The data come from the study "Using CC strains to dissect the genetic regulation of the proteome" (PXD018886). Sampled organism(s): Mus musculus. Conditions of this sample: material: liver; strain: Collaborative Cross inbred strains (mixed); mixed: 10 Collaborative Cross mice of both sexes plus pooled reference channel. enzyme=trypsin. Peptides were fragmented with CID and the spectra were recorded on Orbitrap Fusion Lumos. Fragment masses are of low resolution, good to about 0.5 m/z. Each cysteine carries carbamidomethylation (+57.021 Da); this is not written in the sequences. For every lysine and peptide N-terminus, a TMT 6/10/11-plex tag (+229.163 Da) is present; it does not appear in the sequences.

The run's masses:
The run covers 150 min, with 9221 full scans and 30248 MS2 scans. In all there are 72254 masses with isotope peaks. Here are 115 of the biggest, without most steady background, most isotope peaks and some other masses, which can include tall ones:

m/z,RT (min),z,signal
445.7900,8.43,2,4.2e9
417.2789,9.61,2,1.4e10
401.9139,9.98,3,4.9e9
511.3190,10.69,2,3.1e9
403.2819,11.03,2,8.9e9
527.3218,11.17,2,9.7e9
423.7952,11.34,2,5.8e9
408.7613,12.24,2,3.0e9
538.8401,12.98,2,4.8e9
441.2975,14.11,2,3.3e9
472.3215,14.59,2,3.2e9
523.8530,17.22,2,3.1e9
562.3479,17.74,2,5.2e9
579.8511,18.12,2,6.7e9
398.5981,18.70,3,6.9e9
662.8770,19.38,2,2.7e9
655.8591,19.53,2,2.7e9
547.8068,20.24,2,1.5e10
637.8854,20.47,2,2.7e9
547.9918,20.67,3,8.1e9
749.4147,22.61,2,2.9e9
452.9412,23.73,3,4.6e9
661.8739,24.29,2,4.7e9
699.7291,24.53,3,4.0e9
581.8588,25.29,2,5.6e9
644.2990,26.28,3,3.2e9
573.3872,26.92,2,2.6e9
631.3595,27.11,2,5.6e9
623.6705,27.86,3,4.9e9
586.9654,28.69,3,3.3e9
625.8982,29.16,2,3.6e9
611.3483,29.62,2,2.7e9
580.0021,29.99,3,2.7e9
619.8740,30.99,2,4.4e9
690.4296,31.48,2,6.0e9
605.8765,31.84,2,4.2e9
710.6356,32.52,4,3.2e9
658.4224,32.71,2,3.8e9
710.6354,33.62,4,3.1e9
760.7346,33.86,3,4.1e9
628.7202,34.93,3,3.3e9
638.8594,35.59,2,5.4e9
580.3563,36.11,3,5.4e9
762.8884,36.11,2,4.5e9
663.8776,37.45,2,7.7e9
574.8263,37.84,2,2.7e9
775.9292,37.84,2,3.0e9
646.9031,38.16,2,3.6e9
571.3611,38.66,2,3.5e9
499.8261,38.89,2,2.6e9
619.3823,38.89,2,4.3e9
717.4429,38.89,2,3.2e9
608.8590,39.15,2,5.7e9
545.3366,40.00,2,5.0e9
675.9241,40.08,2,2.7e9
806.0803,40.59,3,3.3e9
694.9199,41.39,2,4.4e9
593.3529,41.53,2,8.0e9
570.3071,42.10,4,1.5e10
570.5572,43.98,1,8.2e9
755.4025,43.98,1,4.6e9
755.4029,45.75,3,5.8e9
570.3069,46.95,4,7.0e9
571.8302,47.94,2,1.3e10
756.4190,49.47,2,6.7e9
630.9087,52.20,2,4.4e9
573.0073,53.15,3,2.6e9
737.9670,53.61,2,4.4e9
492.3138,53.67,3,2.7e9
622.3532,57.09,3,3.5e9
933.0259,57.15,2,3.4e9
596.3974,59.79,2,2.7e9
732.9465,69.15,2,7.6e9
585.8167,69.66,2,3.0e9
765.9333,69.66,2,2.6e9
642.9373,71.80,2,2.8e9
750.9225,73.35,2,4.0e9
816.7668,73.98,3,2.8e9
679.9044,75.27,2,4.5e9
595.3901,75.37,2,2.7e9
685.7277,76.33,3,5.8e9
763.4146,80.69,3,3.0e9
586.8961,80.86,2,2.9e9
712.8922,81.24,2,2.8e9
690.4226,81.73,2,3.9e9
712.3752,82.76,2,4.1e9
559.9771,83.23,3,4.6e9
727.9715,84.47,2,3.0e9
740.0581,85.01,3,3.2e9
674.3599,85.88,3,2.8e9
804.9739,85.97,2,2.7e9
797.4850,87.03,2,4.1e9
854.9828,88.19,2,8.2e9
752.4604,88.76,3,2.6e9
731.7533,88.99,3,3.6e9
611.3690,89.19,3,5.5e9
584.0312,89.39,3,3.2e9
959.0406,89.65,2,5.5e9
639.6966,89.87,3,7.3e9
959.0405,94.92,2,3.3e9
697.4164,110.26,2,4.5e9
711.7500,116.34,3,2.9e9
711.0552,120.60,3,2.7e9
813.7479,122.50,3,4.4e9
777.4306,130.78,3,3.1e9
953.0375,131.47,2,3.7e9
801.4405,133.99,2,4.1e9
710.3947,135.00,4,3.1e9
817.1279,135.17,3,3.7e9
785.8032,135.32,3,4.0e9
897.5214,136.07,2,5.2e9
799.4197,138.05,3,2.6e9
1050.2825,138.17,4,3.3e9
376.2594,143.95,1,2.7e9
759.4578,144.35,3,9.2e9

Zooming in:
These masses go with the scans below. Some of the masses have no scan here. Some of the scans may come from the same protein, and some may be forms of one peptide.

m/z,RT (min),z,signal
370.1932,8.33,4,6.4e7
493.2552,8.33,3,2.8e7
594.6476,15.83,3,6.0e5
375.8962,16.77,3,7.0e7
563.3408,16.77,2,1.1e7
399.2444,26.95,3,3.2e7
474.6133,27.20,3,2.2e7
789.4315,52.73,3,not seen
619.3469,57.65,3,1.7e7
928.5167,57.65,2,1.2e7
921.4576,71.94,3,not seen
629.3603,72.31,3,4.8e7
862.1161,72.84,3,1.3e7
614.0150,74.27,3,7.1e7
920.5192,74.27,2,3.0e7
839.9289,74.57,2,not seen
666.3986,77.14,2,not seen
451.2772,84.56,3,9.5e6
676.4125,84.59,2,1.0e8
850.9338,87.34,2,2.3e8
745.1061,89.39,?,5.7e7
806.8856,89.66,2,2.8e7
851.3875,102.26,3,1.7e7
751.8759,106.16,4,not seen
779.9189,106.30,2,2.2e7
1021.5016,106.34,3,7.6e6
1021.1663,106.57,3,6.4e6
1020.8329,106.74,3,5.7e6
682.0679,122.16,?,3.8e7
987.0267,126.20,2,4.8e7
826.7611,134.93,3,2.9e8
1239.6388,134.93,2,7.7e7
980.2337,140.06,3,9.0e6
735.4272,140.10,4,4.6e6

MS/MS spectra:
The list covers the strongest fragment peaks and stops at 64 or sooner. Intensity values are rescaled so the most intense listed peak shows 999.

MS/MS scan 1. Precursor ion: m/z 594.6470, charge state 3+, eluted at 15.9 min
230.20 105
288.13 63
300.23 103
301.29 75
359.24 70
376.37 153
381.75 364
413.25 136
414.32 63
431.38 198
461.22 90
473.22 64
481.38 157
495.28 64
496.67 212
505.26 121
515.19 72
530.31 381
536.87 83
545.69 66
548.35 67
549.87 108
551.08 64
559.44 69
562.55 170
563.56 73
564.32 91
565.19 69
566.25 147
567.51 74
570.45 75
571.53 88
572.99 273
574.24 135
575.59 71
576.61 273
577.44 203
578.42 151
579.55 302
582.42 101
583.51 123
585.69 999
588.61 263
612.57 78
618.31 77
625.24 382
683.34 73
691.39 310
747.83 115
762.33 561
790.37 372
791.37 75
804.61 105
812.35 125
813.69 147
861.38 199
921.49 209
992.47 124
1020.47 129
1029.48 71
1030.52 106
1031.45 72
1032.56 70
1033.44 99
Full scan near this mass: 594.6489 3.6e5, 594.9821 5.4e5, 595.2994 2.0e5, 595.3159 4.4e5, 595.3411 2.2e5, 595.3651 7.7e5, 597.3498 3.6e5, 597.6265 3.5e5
Fragment assignments: none made
Shortlist: no reliable match

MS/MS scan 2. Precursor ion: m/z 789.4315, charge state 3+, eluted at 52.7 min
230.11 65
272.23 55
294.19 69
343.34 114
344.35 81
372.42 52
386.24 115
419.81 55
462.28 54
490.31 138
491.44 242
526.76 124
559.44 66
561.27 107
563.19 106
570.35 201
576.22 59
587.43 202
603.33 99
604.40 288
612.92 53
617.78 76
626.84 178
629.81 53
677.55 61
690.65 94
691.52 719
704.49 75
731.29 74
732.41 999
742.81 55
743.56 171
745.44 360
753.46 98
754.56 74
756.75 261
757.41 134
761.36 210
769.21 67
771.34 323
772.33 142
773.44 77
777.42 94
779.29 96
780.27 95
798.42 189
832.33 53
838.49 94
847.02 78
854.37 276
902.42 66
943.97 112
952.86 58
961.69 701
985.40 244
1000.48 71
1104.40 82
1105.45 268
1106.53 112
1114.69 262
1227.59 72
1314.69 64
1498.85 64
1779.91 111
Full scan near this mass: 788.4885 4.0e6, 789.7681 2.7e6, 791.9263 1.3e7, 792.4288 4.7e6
Fragment assignments:
y4: 462.28
y5 +T: 563.19
y7 +YQ: 854.37
y8 +M: 985.40
y9 +E: 1114.69
y10 +L: 1227.59
y11 +S: 1314.69
y13 +PS: 1498.85
y14²⁺ +P: 798.42
y16 +PS: 1779.91
b1 +K: 587.43
b1²⁺: 294.19
b3 +PS: 771.34
b3²⁺: 386.24
b6²⁺ +PPS: 526.76
b7²⁺ +S: 570.35
b8²⁺ +L: 626.84
b10²⁺ +EM: 756.75
b11²⁺ +Y: 838.49
b12²⁺ +Q: 902.42
b13²⁺ +T: 952.86
b3-H2O: 753.46
b8-H2O²⁺: 617.78
b13-H2O²⁺: 943.97
b14-H2O²⁺: 1000.48
a1: 559.44
a3: 743.56
b9²⁺ or y6: 691.52
b3 M+1: 772.33
Shortlist: {"KPSPPSSLEMYQTLSSR": "99%"}
Protein: Stromal interaction molecule 2 (Stim2, P83093)

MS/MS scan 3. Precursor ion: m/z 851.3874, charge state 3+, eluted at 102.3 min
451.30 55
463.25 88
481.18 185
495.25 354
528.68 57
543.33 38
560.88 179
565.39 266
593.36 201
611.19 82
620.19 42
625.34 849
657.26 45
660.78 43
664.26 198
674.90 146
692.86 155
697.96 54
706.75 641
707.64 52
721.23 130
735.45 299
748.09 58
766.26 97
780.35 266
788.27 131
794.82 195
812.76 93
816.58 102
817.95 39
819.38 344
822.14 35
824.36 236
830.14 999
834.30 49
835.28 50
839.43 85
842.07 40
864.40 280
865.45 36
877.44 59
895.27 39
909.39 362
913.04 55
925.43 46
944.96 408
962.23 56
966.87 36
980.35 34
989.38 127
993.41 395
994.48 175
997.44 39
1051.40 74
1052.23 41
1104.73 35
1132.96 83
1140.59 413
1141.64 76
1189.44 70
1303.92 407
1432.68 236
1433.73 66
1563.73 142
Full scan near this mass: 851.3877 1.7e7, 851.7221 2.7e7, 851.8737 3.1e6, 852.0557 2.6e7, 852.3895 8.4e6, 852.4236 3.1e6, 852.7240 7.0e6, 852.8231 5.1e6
Fragment assignments:
y3 +YLR: 451.30
y4 +N: 565.39
y5 +V: 664.26
y6 +A: 735.45
y7 +E: 864.40
y8 +E: 993.41
y9 +F: 1140.59
y10 +Y: 1303.92
y11 +E: 1432.68
y12 +M: 1563.73
y15²⁺ +TMH: 966.87
b3 +NM(+15.99)E: 620.19
b4 +T: 721.23
b6 +MH: 989.38
b6²⁺: 495.25
b7²⁺ +M: 560.88
b8²⁺ +E: 625.34
b9²⁺ +Y: 706.75
b10²⁺ +F: 780.35
b12²⁺ +EE: 909.39
b13²⁺ +A: 944.96
b15²⁺ +VN: 1051.40
b16²⁺ +Y: 1132.96
b17²⁺ +L: 1189.44
y13-H2O²⁺: 842.07
b5-H2O: 834.30
b5-NH3: 835.28
b9-H2O²⁺: 697.96
a2: 463.25
a5: 824.36
y7 M+1: 865.45
y9 M+1: 1141.64
y11 M+1: 1433.73
Shortlist: {"NM(+15.99)ETMHMEYFEEAVNYLR": "99%"}
Protein: Acyl-coenzyme A thioesterase 1 (Acot1, O55137)

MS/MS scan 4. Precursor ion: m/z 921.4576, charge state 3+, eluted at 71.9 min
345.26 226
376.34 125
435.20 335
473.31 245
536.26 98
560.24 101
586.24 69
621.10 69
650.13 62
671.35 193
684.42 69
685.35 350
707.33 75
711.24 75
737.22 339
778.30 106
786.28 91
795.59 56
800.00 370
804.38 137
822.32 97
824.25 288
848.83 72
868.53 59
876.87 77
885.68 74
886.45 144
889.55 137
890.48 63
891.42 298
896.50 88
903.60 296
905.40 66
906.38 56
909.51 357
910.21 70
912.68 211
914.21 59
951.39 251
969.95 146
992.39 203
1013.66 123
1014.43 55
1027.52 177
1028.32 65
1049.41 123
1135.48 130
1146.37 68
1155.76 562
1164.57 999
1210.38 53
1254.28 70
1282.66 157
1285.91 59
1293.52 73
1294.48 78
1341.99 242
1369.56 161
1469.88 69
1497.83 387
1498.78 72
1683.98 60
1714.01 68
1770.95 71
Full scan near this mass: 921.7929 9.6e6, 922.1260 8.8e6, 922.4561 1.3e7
Fragment assignments:
y3 +PYR: 435.20
y4 +T: 536.26
y5 +N: 650.13
y6 +S: 737.22
y7 +S: 824.25
y9 +PA: 992.39
y10 +G: 1049.41
y12 +EN(+0.98): 1293.52
y13²⁺ +Q: 711.24
y14²⁺ +W: 804.38
y15²⁺ +Q: 868.53
b1 +D: 345.26
b2 +Q: 473.31
b3 +L: 586.24
b4 +V: 685.35
b5 +T: 786.28
b7 +QL: 1027.52
b9²⁺ +QW: 671.35
b10 +Q: 1469.88
b11²⁺ +E: 800.00
b12 +N(+0.98): 1714.01
b13 +G: 1770.95
b15²⁺ +PA: 969.95
b16²⁺ +S: 1013.66
b21²⁺: 1294.48
b6-H2O: 896.50
b13-H2O²⁺: 876.87
b8 or b19-H2O²⁺: 1155.76
y11 or b19²⁺: 1164.57
b7 M+1: 1028.32
Shortlist: {"DQLVTQLQWQEN(+0.98)GPASSNTPYR": "98%"}
Protein: Guanine nucleotide-exchange factor SEC12 (Preb, Q9WUQ2)

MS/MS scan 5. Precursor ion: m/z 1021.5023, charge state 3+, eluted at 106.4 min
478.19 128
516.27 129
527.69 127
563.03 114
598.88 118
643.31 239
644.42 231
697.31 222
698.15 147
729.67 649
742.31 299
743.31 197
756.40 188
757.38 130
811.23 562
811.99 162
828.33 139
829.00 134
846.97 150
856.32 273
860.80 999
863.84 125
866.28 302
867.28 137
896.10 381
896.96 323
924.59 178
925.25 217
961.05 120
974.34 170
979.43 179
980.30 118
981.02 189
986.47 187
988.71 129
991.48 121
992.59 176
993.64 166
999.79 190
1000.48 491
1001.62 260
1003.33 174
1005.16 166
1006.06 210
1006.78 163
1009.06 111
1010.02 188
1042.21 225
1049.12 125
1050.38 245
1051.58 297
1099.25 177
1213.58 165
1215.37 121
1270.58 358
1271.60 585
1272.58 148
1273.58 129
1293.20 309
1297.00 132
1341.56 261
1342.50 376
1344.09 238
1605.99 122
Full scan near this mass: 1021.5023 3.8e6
Fragment assignments:
y4: 478.19
y7 +CLD: 866.28
y8 +L: 979.43
y9 +A: 1050.38
y10 +Y: 1213.58
y11 +G: 1270.58
y12 +A: 1341.56
b4: 643.31
b5 +I: 756.40
b9²⁺: 563.03
b11 +AM(+15.99): 1342.50
b12²⁺ +D: 729.67
b13²⁺ +Y: 811.23
b14²⁺ +V: 860.80
b15²⁺ +A: 896.10
b17²⁺ +GY: 1006.06
b16²⁺ or y16-H2O²⁺: 924.59
y7 M+1: 867.28
y8 M+1: 980.30
Shortlist: {"RGEAIPEAAAM(+15.99)DYVAGYALCLDMTAR selected as M+2": "99%"}
Protein: Oxaloacetate tautomerase FAHD1, mitochondrial (Fahd1, Q8R0F8)

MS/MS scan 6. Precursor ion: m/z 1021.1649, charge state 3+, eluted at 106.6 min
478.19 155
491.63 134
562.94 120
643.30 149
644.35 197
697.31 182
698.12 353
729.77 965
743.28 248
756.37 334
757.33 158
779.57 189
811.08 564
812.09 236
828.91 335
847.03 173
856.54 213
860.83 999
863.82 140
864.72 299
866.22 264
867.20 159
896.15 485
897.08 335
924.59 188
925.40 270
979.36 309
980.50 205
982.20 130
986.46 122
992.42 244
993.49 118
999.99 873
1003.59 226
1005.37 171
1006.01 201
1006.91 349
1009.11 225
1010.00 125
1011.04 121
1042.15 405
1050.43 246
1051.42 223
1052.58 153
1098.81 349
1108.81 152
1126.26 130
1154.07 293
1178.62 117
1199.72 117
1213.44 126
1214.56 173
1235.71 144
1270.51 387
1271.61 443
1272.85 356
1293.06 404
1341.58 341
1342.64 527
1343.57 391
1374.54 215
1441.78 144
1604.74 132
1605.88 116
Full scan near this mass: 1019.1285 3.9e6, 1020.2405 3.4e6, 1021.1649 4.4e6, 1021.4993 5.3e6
Fragment assignments:
y4: 478.19
y7 +CLD: 866.22
y8 +L: 979.36
y9 +A: 1050.43
y10 +Y: 1213.44
y11 +G: 1270.51
y12 +A: 1341.58
b4: 643.30
b5 +I: 756.37
b7²⁺ +PE: 491.63
b9²⁺ +AA: 562.94
b11 +AM(+15.99): 1342.64
b12²⁺ +D: 729.77
b13²⁺ +Y: 811.08
b14²⁺ +V: 860.83
b15²⁺ +A: 896.15
b16²⁺ +G: 924.59
b17²⁺ +Y: 1006.01
b5 M+1: 757.33
y7 M+1: 867.20
y8 M+1: 980.50
b11 M+1: 1343.57
Shortlist: {"RGEAIPEAAAM(+15.99)DYVAGYALCLDMTAR selected as M+1": "50%", "R(+0.98)GEAIPEAAAM(+15.99)DYVAGYALCLDMTAR": "5%"}
Either deamidation, or the instrument picked a heavier isotope.
Protein: Oxaloacetate tautomerase FAHD1, mitochondrial (Fahd1, Q8R0F8), if the peptide is right

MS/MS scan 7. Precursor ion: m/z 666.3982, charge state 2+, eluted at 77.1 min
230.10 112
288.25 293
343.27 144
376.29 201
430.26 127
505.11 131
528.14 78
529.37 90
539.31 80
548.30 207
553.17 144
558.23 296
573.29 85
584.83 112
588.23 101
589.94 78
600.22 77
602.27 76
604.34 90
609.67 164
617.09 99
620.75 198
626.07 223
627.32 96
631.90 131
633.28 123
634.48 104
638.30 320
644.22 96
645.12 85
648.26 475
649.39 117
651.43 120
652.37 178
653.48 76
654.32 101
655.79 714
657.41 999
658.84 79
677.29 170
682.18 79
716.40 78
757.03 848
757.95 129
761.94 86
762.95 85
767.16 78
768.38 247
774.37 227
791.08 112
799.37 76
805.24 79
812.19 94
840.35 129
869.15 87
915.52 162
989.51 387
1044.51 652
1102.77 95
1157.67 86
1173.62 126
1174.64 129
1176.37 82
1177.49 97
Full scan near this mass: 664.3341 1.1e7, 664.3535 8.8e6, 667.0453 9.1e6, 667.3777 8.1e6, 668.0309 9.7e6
Fragment assignments:
y2 +LR: 288.25
y5 +LFE: 677.29
y6 +P: 774.37
y8 +SQ: 989.51
b1 +L: 343.27
b2 +S: 430.26
b3 +Q: 558.23
b5 +PL: 768.38
b6 +F: 915.52
b7 +E: 1044.51
b8 +L: 1157.67
b4-NH3: 638.30
parent-H2O²⁺: 657.41
Shortlist: {"LSQPLFELR": "99%"}
Protein: Autophagy-related protein 2 homolog A (Atg2a, Q6P4T0)

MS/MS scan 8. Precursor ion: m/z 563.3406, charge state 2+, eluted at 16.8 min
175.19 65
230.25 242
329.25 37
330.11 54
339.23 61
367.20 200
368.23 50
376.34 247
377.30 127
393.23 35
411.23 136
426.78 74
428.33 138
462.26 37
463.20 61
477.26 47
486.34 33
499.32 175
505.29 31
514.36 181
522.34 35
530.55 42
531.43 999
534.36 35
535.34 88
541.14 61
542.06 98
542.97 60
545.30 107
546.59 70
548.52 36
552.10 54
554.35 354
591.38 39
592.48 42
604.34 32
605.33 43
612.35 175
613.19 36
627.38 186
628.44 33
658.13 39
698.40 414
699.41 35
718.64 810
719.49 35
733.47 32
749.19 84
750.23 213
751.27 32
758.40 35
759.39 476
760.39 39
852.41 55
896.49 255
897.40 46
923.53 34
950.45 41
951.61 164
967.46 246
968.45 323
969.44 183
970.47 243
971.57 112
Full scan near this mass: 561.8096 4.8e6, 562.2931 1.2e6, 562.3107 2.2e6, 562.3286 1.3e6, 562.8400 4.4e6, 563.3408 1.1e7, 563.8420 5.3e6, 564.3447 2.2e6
Fragment assignments:
y1 +R: 175.19
y4 +PGV: 428.33
y5 +A: 499.32
y6 +L: 612.35
y7 +F: 759.39
b1 +H: 367.20
b2 +F: 514.36
b3 +L: 627.38
b4 +A: 698.40
b6 +PG: 852.41
b7 +V: 951.61
y4-NH3: 411.23
a1: 339.23
a2: 486.34
a7: 923.53
parent-H2O²⁺: 554.35
b1 M+1: 368.23
y6 M+1: 613.19
b3 M+1: 628.44
b4 M+1: 699.41
y7 M+1: 760.39
Shortlist: {"HFLAPGVR": "99%"}
Protein: Acyl-coenzyme A thioesterase 1 (Acot1, O55137) (or a close relative)

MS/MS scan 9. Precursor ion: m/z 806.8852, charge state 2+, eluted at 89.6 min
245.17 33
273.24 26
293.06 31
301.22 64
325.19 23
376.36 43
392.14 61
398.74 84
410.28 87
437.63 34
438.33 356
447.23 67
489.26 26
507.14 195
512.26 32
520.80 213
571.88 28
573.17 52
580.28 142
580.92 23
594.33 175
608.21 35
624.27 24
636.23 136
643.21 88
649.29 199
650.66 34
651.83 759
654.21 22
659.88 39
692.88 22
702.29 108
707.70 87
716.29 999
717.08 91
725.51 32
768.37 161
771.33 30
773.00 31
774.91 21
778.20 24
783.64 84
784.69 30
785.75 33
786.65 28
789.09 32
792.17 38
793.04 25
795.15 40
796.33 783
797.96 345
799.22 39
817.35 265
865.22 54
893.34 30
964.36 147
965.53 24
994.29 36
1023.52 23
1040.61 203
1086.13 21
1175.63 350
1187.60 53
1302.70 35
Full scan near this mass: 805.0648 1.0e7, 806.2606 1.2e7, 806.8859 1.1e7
Fragment assignments:
y4: 573.17
y6 +PF: 817.35
y7 +F: 964.36
y9 +PN: 1175.63
b1 +A: 301.22
b2 +H: 438.33
b4 +PN: 649.29
b5 +F: 796.33
b5²⁺: 398.74
b6 +P: 893.34
b7 +F: 1040.61
b7²⁺: 520.80
b8 +F: 1187.60
b8²⁺: 594.33
b9 +D: 1302.70
b9²⁺: 651.83
b10²⁺ +E: 716.29
y2-H2O: 293.06
y5-H2O: 702.29
y6-H2O: 799.22
b7-NH3: 1023.52
a1: 273.24
a2: 410.28
a3: 507.14
a5: 768.37
parent-H2O²⁺: 797.96
y7 M+1: 965.53
Shortlist: {"AHPNFPFFDEY": "99%"}
Protein: Aldo-keto reductase family 1 member C18 (Akr1c18, Q8K023)

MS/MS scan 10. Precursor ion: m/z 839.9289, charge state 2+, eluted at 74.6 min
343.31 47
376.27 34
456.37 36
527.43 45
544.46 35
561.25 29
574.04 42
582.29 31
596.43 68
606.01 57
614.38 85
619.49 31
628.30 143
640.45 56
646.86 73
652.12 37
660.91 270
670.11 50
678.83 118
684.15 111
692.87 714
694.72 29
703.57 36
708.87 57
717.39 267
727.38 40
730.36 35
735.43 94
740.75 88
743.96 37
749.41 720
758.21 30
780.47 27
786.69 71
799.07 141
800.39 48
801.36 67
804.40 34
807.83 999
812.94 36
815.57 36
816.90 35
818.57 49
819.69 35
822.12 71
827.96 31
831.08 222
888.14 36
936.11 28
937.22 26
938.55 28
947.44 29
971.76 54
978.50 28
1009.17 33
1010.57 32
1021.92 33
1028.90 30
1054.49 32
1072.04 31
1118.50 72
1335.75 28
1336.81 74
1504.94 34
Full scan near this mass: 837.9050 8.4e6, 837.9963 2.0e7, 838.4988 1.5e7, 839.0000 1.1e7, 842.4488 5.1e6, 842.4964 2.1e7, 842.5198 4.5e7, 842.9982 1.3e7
Fragment assignments:
y4: 561.25
b1 +I: 343.31
b2 +L: 456.37
b3 +A: 527.43
b4 +L: 640.45
b5 +C: 800.39
b6 +M(+15.99): 947.44
b8 +GN: 1118.50
b9²⁺ +H: 628.30
b10²⁺ +E: 692.87
b11²⁺ +L: 749.41
parent-H2O²⁺: 831.08
Shortlist: {"ILALCM(+15.99)GNHELY": "99%"}
Protein: Radixin (Rdx, P26043) (or a close relative)

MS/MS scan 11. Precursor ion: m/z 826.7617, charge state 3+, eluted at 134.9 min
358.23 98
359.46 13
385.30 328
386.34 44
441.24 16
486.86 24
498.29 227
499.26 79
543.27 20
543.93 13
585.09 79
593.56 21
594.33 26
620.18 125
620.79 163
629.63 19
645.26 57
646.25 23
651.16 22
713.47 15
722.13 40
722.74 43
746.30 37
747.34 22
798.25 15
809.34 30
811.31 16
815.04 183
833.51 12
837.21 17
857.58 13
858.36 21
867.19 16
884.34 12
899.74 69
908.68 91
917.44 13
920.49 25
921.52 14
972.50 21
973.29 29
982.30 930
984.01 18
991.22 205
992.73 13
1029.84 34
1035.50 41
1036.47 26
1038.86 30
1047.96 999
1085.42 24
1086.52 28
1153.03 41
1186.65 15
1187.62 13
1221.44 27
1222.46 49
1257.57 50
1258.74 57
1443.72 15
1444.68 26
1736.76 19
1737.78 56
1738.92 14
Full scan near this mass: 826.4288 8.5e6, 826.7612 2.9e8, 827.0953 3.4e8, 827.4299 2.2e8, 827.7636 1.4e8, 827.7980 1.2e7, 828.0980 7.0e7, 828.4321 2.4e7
Fragment assignments:
y3 +PLR: 385.30
y4 +L: 498.29
y5 +F: 645.26
y6 +T: 746.30
y8 +SS: 920.49
y9 +D: 1035.50
y10 +W: 1221.44
b1 +Q: 358.23
b5: 809.34
b6 +Y: 972.50
b7 +L: 1085.42
b9 +TA: 1257.57
b10 +W: 1443.72
b15²⁺: 991.22
b16²⁺ +L: 1047.96
b18²⁺ +PL: 1153.03
b9-H2O²⁺: 620.18
b14-H2O²⁺: 908.68
b15-H2O²⁺: 982.30
y3 M+1: 386.34
y4 M+1: 499.26
y5 M+1: 646.25
y6 M+1: 747.34
y8 M+1: 921.52
y9 M+1: 1036.47
Shortlist: {"QPPPCYLTAWDSSTFLPLR": "99%"}
Protein: Guanine nucleotide-exchange factor SEC12 (Preb, Q9WUQ2)

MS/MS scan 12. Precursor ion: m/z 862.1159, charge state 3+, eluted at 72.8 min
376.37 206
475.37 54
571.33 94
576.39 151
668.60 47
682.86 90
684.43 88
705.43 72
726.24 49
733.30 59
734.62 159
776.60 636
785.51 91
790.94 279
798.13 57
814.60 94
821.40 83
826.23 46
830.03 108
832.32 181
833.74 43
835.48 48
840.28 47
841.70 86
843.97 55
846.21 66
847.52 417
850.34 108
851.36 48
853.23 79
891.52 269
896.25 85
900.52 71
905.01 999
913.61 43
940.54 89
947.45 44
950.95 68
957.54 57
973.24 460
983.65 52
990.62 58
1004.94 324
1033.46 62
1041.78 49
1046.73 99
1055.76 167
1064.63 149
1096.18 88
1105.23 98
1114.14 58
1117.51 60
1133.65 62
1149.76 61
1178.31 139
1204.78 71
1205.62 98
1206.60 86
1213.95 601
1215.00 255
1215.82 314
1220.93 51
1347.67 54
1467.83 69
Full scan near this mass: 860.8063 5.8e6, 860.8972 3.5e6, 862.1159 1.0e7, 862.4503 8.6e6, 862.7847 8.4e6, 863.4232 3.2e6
Fragment assignments: none made
Shortlist: unknown

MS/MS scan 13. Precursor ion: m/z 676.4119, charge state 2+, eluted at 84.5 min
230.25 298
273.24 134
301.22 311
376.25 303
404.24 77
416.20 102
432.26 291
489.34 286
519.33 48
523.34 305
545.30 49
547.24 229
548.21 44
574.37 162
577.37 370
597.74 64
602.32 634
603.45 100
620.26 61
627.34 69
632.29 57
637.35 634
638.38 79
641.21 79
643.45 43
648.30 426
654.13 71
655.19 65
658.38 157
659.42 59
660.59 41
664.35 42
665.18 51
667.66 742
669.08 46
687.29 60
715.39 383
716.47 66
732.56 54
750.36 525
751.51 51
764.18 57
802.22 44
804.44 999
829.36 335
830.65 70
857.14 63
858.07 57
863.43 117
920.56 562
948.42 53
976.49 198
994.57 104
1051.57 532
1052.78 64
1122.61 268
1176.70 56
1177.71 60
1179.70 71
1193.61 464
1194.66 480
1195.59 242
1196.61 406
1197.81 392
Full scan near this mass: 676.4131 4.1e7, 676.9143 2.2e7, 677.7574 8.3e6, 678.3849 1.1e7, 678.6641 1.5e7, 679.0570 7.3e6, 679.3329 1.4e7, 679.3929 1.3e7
Fragment assignments:
y1 +K: 376.25
y2 +F: 523.34
y3 +N: 637.35
y4 +L: 750.36
y5 +L: 863.43
y6 +G: 920.56
y7 +M: 1051.57
b1 +A: 301.22
b2 +M: 432.26
b3 +G: 489.34
b4 +L: 602.32
b5 +L: 715.39
b6 +N: 829.36
b7 +F: 976.49
y3-NH3: 620.26
a1: 273.24
a2: 404.24
a4: 574.37
parent-H2O²⁺: 667.66
b4 M+1: 603.45
y3 M+1: 638.38
b5 M+1: 716.47
y4 M+1: 751.51
Shortlist: {"AMGLLNFK": "99%"}
Protein: Citramalyl-CoA lyase, mitochondrial (Clybl, Q8R4N0)

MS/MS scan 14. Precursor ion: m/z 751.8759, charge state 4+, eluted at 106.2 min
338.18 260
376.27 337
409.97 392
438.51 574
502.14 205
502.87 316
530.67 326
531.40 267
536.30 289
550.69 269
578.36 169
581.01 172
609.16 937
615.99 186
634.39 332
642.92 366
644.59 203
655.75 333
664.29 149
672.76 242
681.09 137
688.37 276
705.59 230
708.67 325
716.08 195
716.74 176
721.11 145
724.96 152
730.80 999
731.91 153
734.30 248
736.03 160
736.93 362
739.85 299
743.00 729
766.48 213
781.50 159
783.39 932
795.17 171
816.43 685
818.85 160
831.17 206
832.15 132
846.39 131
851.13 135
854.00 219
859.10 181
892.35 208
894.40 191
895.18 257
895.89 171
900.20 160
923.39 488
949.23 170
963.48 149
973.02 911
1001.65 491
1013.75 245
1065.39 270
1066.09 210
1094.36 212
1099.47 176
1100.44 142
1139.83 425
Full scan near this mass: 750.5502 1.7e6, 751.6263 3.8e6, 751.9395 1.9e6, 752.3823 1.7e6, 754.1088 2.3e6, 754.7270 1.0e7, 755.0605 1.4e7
Fragment assignments:
y1 +K: 376.27
y2 +C: 536.30
y4 +GA: 664.29
y6²⁺ +PG: 409.97
y7²⁺ +G: 438.51
y13²⁺: 644.59
y14²⁺ +E: 708.67
y16²⁺ +ED: 831.17
b8: 1099.47
b13²⁺: 859.10
b14²⁺ +A: 894.40
b15²⁺ +G: 923.39
b19²⁺: 1065.39
y15²⁺ or b5-H2O: 766.48
b8 M+1: 1100.44
Shortlist: {"LQEALDAEMLEDEAGVGGAGPGGACK selected as M+1": "60%", "LQ(+0.98)EALDAEMLEDEAGVGGAGPGGACK": "25%"}
Either deamidation, or the instrument picked a heavier isotope.
Protein: Heterogeneous nuclear ribonucleoprotein U-like protein 2 (Hnrnpul2, Q00PI9)

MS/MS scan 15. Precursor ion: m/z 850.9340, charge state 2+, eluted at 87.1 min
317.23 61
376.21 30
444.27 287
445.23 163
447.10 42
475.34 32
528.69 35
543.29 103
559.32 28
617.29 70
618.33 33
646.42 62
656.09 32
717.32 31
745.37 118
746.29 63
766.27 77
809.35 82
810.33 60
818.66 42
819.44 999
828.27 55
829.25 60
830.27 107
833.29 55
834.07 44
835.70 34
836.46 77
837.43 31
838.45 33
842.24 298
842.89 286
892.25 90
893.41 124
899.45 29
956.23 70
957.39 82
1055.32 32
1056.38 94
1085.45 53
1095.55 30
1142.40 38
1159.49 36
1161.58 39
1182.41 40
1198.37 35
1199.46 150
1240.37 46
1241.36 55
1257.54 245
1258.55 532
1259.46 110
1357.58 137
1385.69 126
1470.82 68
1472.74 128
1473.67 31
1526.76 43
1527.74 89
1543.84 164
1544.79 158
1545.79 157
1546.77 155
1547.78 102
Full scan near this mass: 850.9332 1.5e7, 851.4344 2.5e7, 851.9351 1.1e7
Fragment assignments:
y4: 444.27
y5 +D: 559.32
y6 +S: 646.42
y7 +Y: 809.35
b1 +S: 317.23
b3 +WN: 617.29
b4 +Q: 745.37
b5 +F: 892.25
b6 +Y: 1055.32
b7 +S: 1142.40
b8 +D: 1257.54
b11 +VLG: 1526.76
a2: 475.34
a4: 717.32
parent-H2O²⁺: 842.24
parent-NH3²⁺: 842.89
b3 M+1: 618.33
b4 M+1: 746.29
Shortlist: {"SWNQFYSDVLGR": "99%"}
Protein: UDP-glucuronosyltransferase (Ugt2b1, Q8R084)

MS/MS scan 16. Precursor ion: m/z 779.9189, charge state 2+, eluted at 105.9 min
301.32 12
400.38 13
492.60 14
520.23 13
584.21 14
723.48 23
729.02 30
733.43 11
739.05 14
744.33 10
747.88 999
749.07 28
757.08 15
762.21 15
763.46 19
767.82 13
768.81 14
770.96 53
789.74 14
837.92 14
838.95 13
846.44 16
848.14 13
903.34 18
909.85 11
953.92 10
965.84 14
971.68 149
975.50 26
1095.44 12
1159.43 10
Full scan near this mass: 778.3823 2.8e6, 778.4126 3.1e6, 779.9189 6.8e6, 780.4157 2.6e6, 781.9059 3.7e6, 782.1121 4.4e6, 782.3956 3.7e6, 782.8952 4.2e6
Fragment assignments:
y4: 584.21
b5: 846.44
b6 +E: 975.50
parent-H2O²⁺: 770.96
Shortlist: {"AVFWIEYVM(+15.99)R": "90%"}
Protein: UDP-glucuronosyltransferase (Ugt2b1, Q8R084)

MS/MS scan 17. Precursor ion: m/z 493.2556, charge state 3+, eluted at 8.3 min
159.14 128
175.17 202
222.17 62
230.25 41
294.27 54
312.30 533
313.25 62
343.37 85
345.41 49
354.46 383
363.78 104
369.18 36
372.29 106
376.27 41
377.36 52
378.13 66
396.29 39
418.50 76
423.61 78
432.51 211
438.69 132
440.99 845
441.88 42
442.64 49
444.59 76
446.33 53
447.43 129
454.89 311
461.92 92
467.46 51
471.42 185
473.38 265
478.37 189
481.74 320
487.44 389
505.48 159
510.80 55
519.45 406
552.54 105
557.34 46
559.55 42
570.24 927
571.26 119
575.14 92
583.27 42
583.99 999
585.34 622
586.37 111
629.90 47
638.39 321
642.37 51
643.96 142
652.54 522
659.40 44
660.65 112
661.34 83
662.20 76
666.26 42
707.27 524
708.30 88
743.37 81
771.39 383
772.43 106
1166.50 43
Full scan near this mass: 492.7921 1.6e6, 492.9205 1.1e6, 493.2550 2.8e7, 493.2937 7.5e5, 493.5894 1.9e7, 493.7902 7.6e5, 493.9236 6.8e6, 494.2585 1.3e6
Fragment assignments:
y1 +R: 175.17
y2 +H: 312.30
y3 +E: 440.99
y4 +E: 570.24
y5 +H: 707.27
y5²⁺: 354.46
y6²⁺ +W: 447.43
b1 +I: 343.37
b2 +Q: 471.42
b3 +N: 585.34
b4 +W: 771.39
b5²⁺ +H: 454.89
b6²⁺ +E: 519.45
b7 +E: 1166.50
b7²⁺: 583.99
b8²⁺ +H: 652.54
y2-H2O: 294.27
b4-H2O²⁺: 377.36
a3: 557.34
y6-NH3²⁺ or y6-H2O²⁺: 438.69
b7-H2O²⁺ or b7-NH3²⁺: 575.14
parent-H2O³⁺: 487.44
immonium W: 159.14
y3 M+1: 441.88
y4 M+1: 571.26
b3 M+1: 586.37
y5 M+1: 708.30
b4 M+1: 772.43
Shortlist: {"IQNWHEEHR": "99%"}
Protein: Radixin (Rdx, P26043)

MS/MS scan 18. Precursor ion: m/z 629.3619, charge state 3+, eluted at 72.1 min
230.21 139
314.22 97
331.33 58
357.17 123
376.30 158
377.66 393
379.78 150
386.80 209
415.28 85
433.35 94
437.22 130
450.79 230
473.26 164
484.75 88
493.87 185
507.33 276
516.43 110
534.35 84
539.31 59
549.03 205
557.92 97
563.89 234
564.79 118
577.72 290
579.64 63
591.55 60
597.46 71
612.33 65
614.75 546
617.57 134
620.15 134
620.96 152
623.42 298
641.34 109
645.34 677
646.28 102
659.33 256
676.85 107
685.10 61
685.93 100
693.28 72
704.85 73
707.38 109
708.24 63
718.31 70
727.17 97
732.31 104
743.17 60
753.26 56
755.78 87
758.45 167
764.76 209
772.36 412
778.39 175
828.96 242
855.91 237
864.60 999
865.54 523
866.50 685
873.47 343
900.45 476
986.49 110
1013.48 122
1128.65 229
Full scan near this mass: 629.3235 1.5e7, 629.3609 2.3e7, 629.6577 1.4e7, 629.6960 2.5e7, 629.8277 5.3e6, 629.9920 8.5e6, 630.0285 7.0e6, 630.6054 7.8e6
Fragment assignments:
y1 +K: 376.30
y2 +G: 433.35
y3 +T: 534.35
y4 +E(-18.01): 645.34
y5 +L: 758.45
y5²⁺: 379.78
y6 +D: 873.47
y6²⁺: 437.22
y7 +I: 986.49
y7²⁺: 493.87
y8²⁺ +Q: 557.92
y9²⁺ +I: 614.75
b4: 659.33
b5 +I: 772.36
b6 +Q: 900.45
b6²⁺: 450.79
b7 +I: 1013.48
b7²⁺: 507.33
b8 +D: 1128.65
b10²⁺ +LE(-18.01): 676.85
b12²⁺ +TG: 755.78
b4-H2O: 641.34
b9-H2O²⁺: 612.33
b11-H2O²⁺: 718.31
a2 or y2-H2O: 415.28
parent-H2O³⁺: 623.42
y4 M+1: 646.28
Shortlist: {"VNDTIQIDLE(-18.01)TGK": "65%", "VNDTIQIDLET(-18.01)GK": "25%"}
The doubt is over which residue is modified.
Protein: Small ribosomal subunit protein eS4 (Rps4x, P62702)

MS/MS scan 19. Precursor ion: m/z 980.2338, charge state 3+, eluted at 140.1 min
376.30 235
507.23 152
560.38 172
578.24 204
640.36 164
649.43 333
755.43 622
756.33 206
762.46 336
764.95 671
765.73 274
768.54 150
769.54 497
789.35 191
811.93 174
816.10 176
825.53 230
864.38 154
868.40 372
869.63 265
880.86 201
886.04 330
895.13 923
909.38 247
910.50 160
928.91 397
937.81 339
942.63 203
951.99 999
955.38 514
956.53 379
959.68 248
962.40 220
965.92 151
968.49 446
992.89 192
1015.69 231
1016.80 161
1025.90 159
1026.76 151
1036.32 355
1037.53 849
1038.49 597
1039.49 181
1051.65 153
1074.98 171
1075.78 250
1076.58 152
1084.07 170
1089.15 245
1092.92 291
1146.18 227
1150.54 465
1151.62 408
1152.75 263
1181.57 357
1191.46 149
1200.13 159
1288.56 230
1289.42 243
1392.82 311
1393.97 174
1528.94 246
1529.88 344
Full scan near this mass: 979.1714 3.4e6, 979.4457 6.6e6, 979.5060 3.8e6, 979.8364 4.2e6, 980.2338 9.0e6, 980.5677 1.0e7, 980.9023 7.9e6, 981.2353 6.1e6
Fragment assignments:
y1 +K: 376.30
y2 +M: 507.23
y3 +A: 578.24
y4 +A: 649.43
y5 +I: 762.46
y6 +F: 909.38
y8 +GA: 1037.53
y9 +I: 1150.54
y13: 1528.94
y13²⁺: 764.95
y18²⁺: 992.89
y19²⁺ +S: 1036.32
y20²⁺ +I: 1092.92
y22²⁺ +VD: 1200.13
b4: 640.36
b5 +D: 755.43
b6 +I: 868.40
b7 +S: 955.38
b16²⁺: 895.13
b17²⁺ +I: 951.99
b19²⁺ +GA: 1015.69
b20²⁺ +F: 1089.15
b22²⁺ +IA: 1181.57
y7-H2O: 962.40
b17-H2O²⁺: 942.63
b5 M+1: 756.33
y6 M+1: 910.50
b7 M+1: 956.53
y8 M+1: 1038.49
Shortlist: {"LVVVDISPVGTTPGSHIGAFIAAMK": "99%"}
Protein: sn-1-specific diacylglycerol lipase ABHD11 (Abhd11, Q8K4F5)

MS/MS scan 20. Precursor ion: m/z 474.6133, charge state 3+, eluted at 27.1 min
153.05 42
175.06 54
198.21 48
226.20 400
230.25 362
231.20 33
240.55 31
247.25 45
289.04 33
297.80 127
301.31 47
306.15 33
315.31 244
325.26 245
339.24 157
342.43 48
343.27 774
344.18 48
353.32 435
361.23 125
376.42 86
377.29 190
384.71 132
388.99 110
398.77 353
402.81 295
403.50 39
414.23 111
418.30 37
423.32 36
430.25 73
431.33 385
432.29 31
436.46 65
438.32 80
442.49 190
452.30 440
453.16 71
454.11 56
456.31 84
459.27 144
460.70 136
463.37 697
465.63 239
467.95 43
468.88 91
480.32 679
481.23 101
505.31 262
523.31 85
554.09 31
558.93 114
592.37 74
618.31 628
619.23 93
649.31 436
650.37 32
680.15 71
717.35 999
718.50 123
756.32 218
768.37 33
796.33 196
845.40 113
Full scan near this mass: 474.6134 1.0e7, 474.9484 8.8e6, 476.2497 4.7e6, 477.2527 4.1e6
Fragment assignments:
y1 +R: 175.06
y2 +M: 306.15
y3 +A: 377.29
y4 +Q: 505.31
y5 +L: 618.31
y6 +V: 717.35
y7 +Q: 845.40
y7²⁺: 423.32
b1 +L: 343.27
b2 +H: 480.32
b4²⁺ +PQ: 353.32
b5²⁺ +V: 402.81
b6²⁺ +L: 459.27
b7²⁺ +Q: 523.31
b8²⁺ +A: 558.93
a1: 315.31
a2: 452.30
parent-H2O³⁺: 468.88
b2 M+1: 481.23
y5 M+1: 619.23
y6 M+1: 718.50
Shortlist: {"LHPQVLQAMR": "99%"}
Protein: NADH dehydrogenase [ubiquinone] 1 alpha subcomplex assembly factor 3 (Ndufaf3, Q9JKL4)

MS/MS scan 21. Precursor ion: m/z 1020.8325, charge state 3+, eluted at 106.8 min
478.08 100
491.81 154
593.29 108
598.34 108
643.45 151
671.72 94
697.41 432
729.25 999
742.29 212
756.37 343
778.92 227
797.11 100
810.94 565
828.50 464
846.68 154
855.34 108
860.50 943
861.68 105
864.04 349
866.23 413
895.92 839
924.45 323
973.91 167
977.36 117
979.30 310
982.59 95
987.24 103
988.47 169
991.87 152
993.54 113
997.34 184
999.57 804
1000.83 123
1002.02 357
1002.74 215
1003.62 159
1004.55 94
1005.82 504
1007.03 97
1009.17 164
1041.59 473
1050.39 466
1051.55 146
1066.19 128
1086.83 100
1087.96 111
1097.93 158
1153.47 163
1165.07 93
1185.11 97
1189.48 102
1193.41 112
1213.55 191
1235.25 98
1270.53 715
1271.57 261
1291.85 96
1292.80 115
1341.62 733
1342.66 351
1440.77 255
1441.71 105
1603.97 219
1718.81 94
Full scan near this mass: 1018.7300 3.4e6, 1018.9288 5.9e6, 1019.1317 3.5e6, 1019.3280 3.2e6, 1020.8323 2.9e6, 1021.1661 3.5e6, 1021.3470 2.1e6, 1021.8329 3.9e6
Fragment assignments:
y4: 478.08
y5 +D: 593.29
y7 +CL: 866.23
y8 +L: 979.30
y9 +A: 1050.39
y10 +Y: 1213.55
y11 +G: 1270.53
y12 +A: 1341.62
y13 +V: 1440.77
y15 +DY: 1718.81
y21²⁺: 1153.47
b4: 643.45
b5 +I: 756.37
b7 +PE: 982.59
b7²⁺: 491.81
b10²⁺ +AAA: 598.34
b12²⁺ +M(+15.99)D: 729.25
b13²⁺ +Y: 810.94
b14²⁺ +V: 860.50
b15²⁺ +A: 895.92
b16²⁺ +G: 924.45
b17²⁺ +Y: 1005.82
b18²⁺ +A: 1041.59
b19²⁺ +L: 1097.93
b11²⁺ or y12²⁺: 671.72
y9 M+1: 1051.55
y11 M+1: 1271.57
y13 M+1: 1441.71
Shortlist: {"RGEAIPEAAAM(+15.99)DYVAGYALCLDMTAR": "99%"}
Protein: Oxaloacetate tautomerase FAHD1, mitochondrial (Fahd1, Q8R0F8)

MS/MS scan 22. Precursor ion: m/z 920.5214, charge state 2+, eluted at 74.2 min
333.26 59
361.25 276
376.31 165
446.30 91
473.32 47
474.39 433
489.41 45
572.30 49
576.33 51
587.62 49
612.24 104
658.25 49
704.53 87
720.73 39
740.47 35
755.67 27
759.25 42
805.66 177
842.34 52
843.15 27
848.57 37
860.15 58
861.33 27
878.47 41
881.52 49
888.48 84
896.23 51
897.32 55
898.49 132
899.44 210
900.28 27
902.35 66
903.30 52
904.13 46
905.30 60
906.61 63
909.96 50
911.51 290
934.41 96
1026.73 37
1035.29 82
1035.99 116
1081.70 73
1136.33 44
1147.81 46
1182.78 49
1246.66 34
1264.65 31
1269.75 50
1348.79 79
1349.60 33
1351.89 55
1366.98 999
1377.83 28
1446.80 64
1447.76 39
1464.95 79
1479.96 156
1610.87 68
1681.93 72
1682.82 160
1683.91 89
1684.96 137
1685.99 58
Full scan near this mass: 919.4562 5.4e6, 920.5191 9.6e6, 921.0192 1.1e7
Fragment assignments:
y1 +K: 376.31
y2 +I: 489.41
y3 +S: 576.33
y4 +Q: 704.53
y5 +T: 805.66
y6 +E: 934.41
y7 +F: 1081.70
y8 +T: 1182.78
y9 +S: 1269.75
y10 +P: 1366.98
y11 +L: 1479.96
y11²⁺: 740.47
b1 +M: 361.25
b2 +L: 474.39
b6: 906.61
b9 +ETQ: 1264.65
b10 +S: 1351.89
b11 +I: 1464.95
y10-H2O: 1348.79
b6-H2O: 888.48
b9-H2O: 1246.66
b11-H2O: 1446.80
a1: 333.26
a2: 446.30
parent-H2O²⁺: 911.51
y10-H2O M+1: 1349.60
Shortlist: {"MLPSTFETQSIK": "99%"}
Protein: Mitochondrial proton/calcium exchanger protein (Letm1, Q9Z2I0)

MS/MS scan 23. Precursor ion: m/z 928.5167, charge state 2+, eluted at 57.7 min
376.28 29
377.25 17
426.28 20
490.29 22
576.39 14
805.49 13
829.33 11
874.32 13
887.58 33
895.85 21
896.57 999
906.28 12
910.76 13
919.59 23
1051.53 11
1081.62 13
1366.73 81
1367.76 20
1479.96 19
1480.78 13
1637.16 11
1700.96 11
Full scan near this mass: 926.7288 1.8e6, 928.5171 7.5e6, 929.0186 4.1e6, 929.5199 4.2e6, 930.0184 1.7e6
Relative to scan 22, the neutral mass is about 15.99 Da heavier. The peaks in common include that scan's y1, y3, y5, y7 and y10. Moved by the same mass: that scan's b2 to 490.29, b11 to 1480.78.
Fragment assignments:
y1 +K: 376.28
y3 +SI: 576.39
y5 +TQ: 805.49
y7 +FE: 1081.62
y10 +PST: 1366.73
b2 +M(+15.99)L: 490.29
b7: 1051.53
b11: 1480.78
parent-H2O²⁺: 919.59
Shortlist: {"M(+15.99)LPSTFETQSIK": "90%"}
Protein: Mitochondrial proton/calcium exchanger protein (Letm1, Q9Z2I0)

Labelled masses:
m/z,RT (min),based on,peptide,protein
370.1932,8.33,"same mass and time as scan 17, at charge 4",IQNWHEEHR,Rdx
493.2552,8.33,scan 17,IQNWHEEHR,Rdx
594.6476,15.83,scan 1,unknown,-
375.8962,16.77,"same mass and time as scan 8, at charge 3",HFLAPGVR,Acot1 (or a close relative)
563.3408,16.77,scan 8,HFLAPGVR,Acot1 (or a close relative)
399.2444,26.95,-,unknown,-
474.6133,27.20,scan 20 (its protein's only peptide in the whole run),LHPQVLQAMR,Ndufaf3 (rests on one peptide)
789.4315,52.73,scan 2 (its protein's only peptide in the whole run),KPSPPSSLEMYQTLSSR,Stim2 (rests on one peptide)
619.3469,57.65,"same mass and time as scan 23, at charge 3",M(+15.99)LPSTFETQSIK,Letm1
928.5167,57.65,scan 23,M(+15.99)LPSTFETQSIK,Letm1
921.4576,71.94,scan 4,DQLVTQLQWQEN(+0.98)GPASSNTPYR,Preb
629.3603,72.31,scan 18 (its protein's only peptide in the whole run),VNDTIQIDLE(-18.01)TGK (site uncertain),Rps4x (rests on one peptide)
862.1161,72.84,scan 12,unknown,-
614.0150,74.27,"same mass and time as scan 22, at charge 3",MLPSTFETQSIK,Letm1
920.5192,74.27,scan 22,MLPSTFETQSIK,Letm1
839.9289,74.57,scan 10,ILALCM(+15.99)GNHELY,Rdx (or a close relative)
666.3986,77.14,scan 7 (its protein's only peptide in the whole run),LSQPLFELR,Atg2a (rests on one peptide)
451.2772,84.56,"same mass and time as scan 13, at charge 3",AMGLLNFK,Clybl
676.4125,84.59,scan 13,AMGLLNFK,Clybl
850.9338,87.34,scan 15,SWNQFYSDVLGR,Ugt2b1
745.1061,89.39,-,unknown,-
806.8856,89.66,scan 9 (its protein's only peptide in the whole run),AHPNFPFFDEY,Akr1c18 (rests on one peptide)
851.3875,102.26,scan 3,NM(+15.99)ETMHMEYFEEAVNYLR,Acot1
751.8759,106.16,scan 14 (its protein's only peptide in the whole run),LQEALDAEMLEDEAGVGGAGPGGACK selected as M+1 (uncertain),Hnrnpul2 (rests on one peptide)
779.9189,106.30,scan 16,AVFWIEYVM(+15.99)R,Ugt2b1
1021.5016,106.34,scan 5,RGEAIPEAAAM(+15.99)DYVAGYALCLDMTAR selected as M+2,Fahd1
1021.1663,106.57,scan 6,RGEAIPEAAAM(+15.99)DYVAGYALCLDMTAR selected as M+1 (only a guess),"Fahd1, if the peptide is right"
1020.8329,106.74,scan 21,RGEAIPEAAAM(+15.99)DYVAGYALCLDMTAR,Fahd1
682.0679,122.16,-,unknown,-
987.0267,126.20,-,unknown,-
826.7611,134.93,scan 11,QPPPCYLTAWDSSTFLPLR,Preb
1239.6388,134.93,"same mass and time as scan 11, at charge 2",QPPPCYLTAWDSSTFLPLR,Preb
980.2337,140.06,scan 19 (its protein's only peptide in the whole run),LVVVDISPVGTTPGSHIGAFIAAMK,Abhd11 (rests on one peptide)
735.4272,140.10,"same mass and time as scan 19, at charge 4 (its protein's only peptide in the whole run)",LVVVDISPVGTTPGSHIGAFIAAMK,Abhd11 (rests on one peptide)

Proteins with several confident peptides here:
- Scans 3 and 8: 2 peptides of Acyl-coenzyme A thioesterase 1 (Acot1, O55137). These scans cover residues 128-135 and 199-216 of its 419 residues. 1 of the peptides could also come from a close relative.
- Scans 4 and 11: 2 peptides of Guanine nucleotide-exchange factor SEC12 (Preb, Q9WUQ2). These scans cover residues 225-246 and 276-294 of its 417 residues.
- Scans 10 and 17: 2 peptides of Radixin (Rdx, P26043). These scans cover residues 172-180 and 280-291 of its 583 residues. 1 of the peptides could also come from a close relative.
- Scans 15 and 16: 2 peptides of UDP-glucuronosyltransferase (Ugt2b1, Q8R084). These scans cover residues 232-243 and 461-470 of its 529 residues.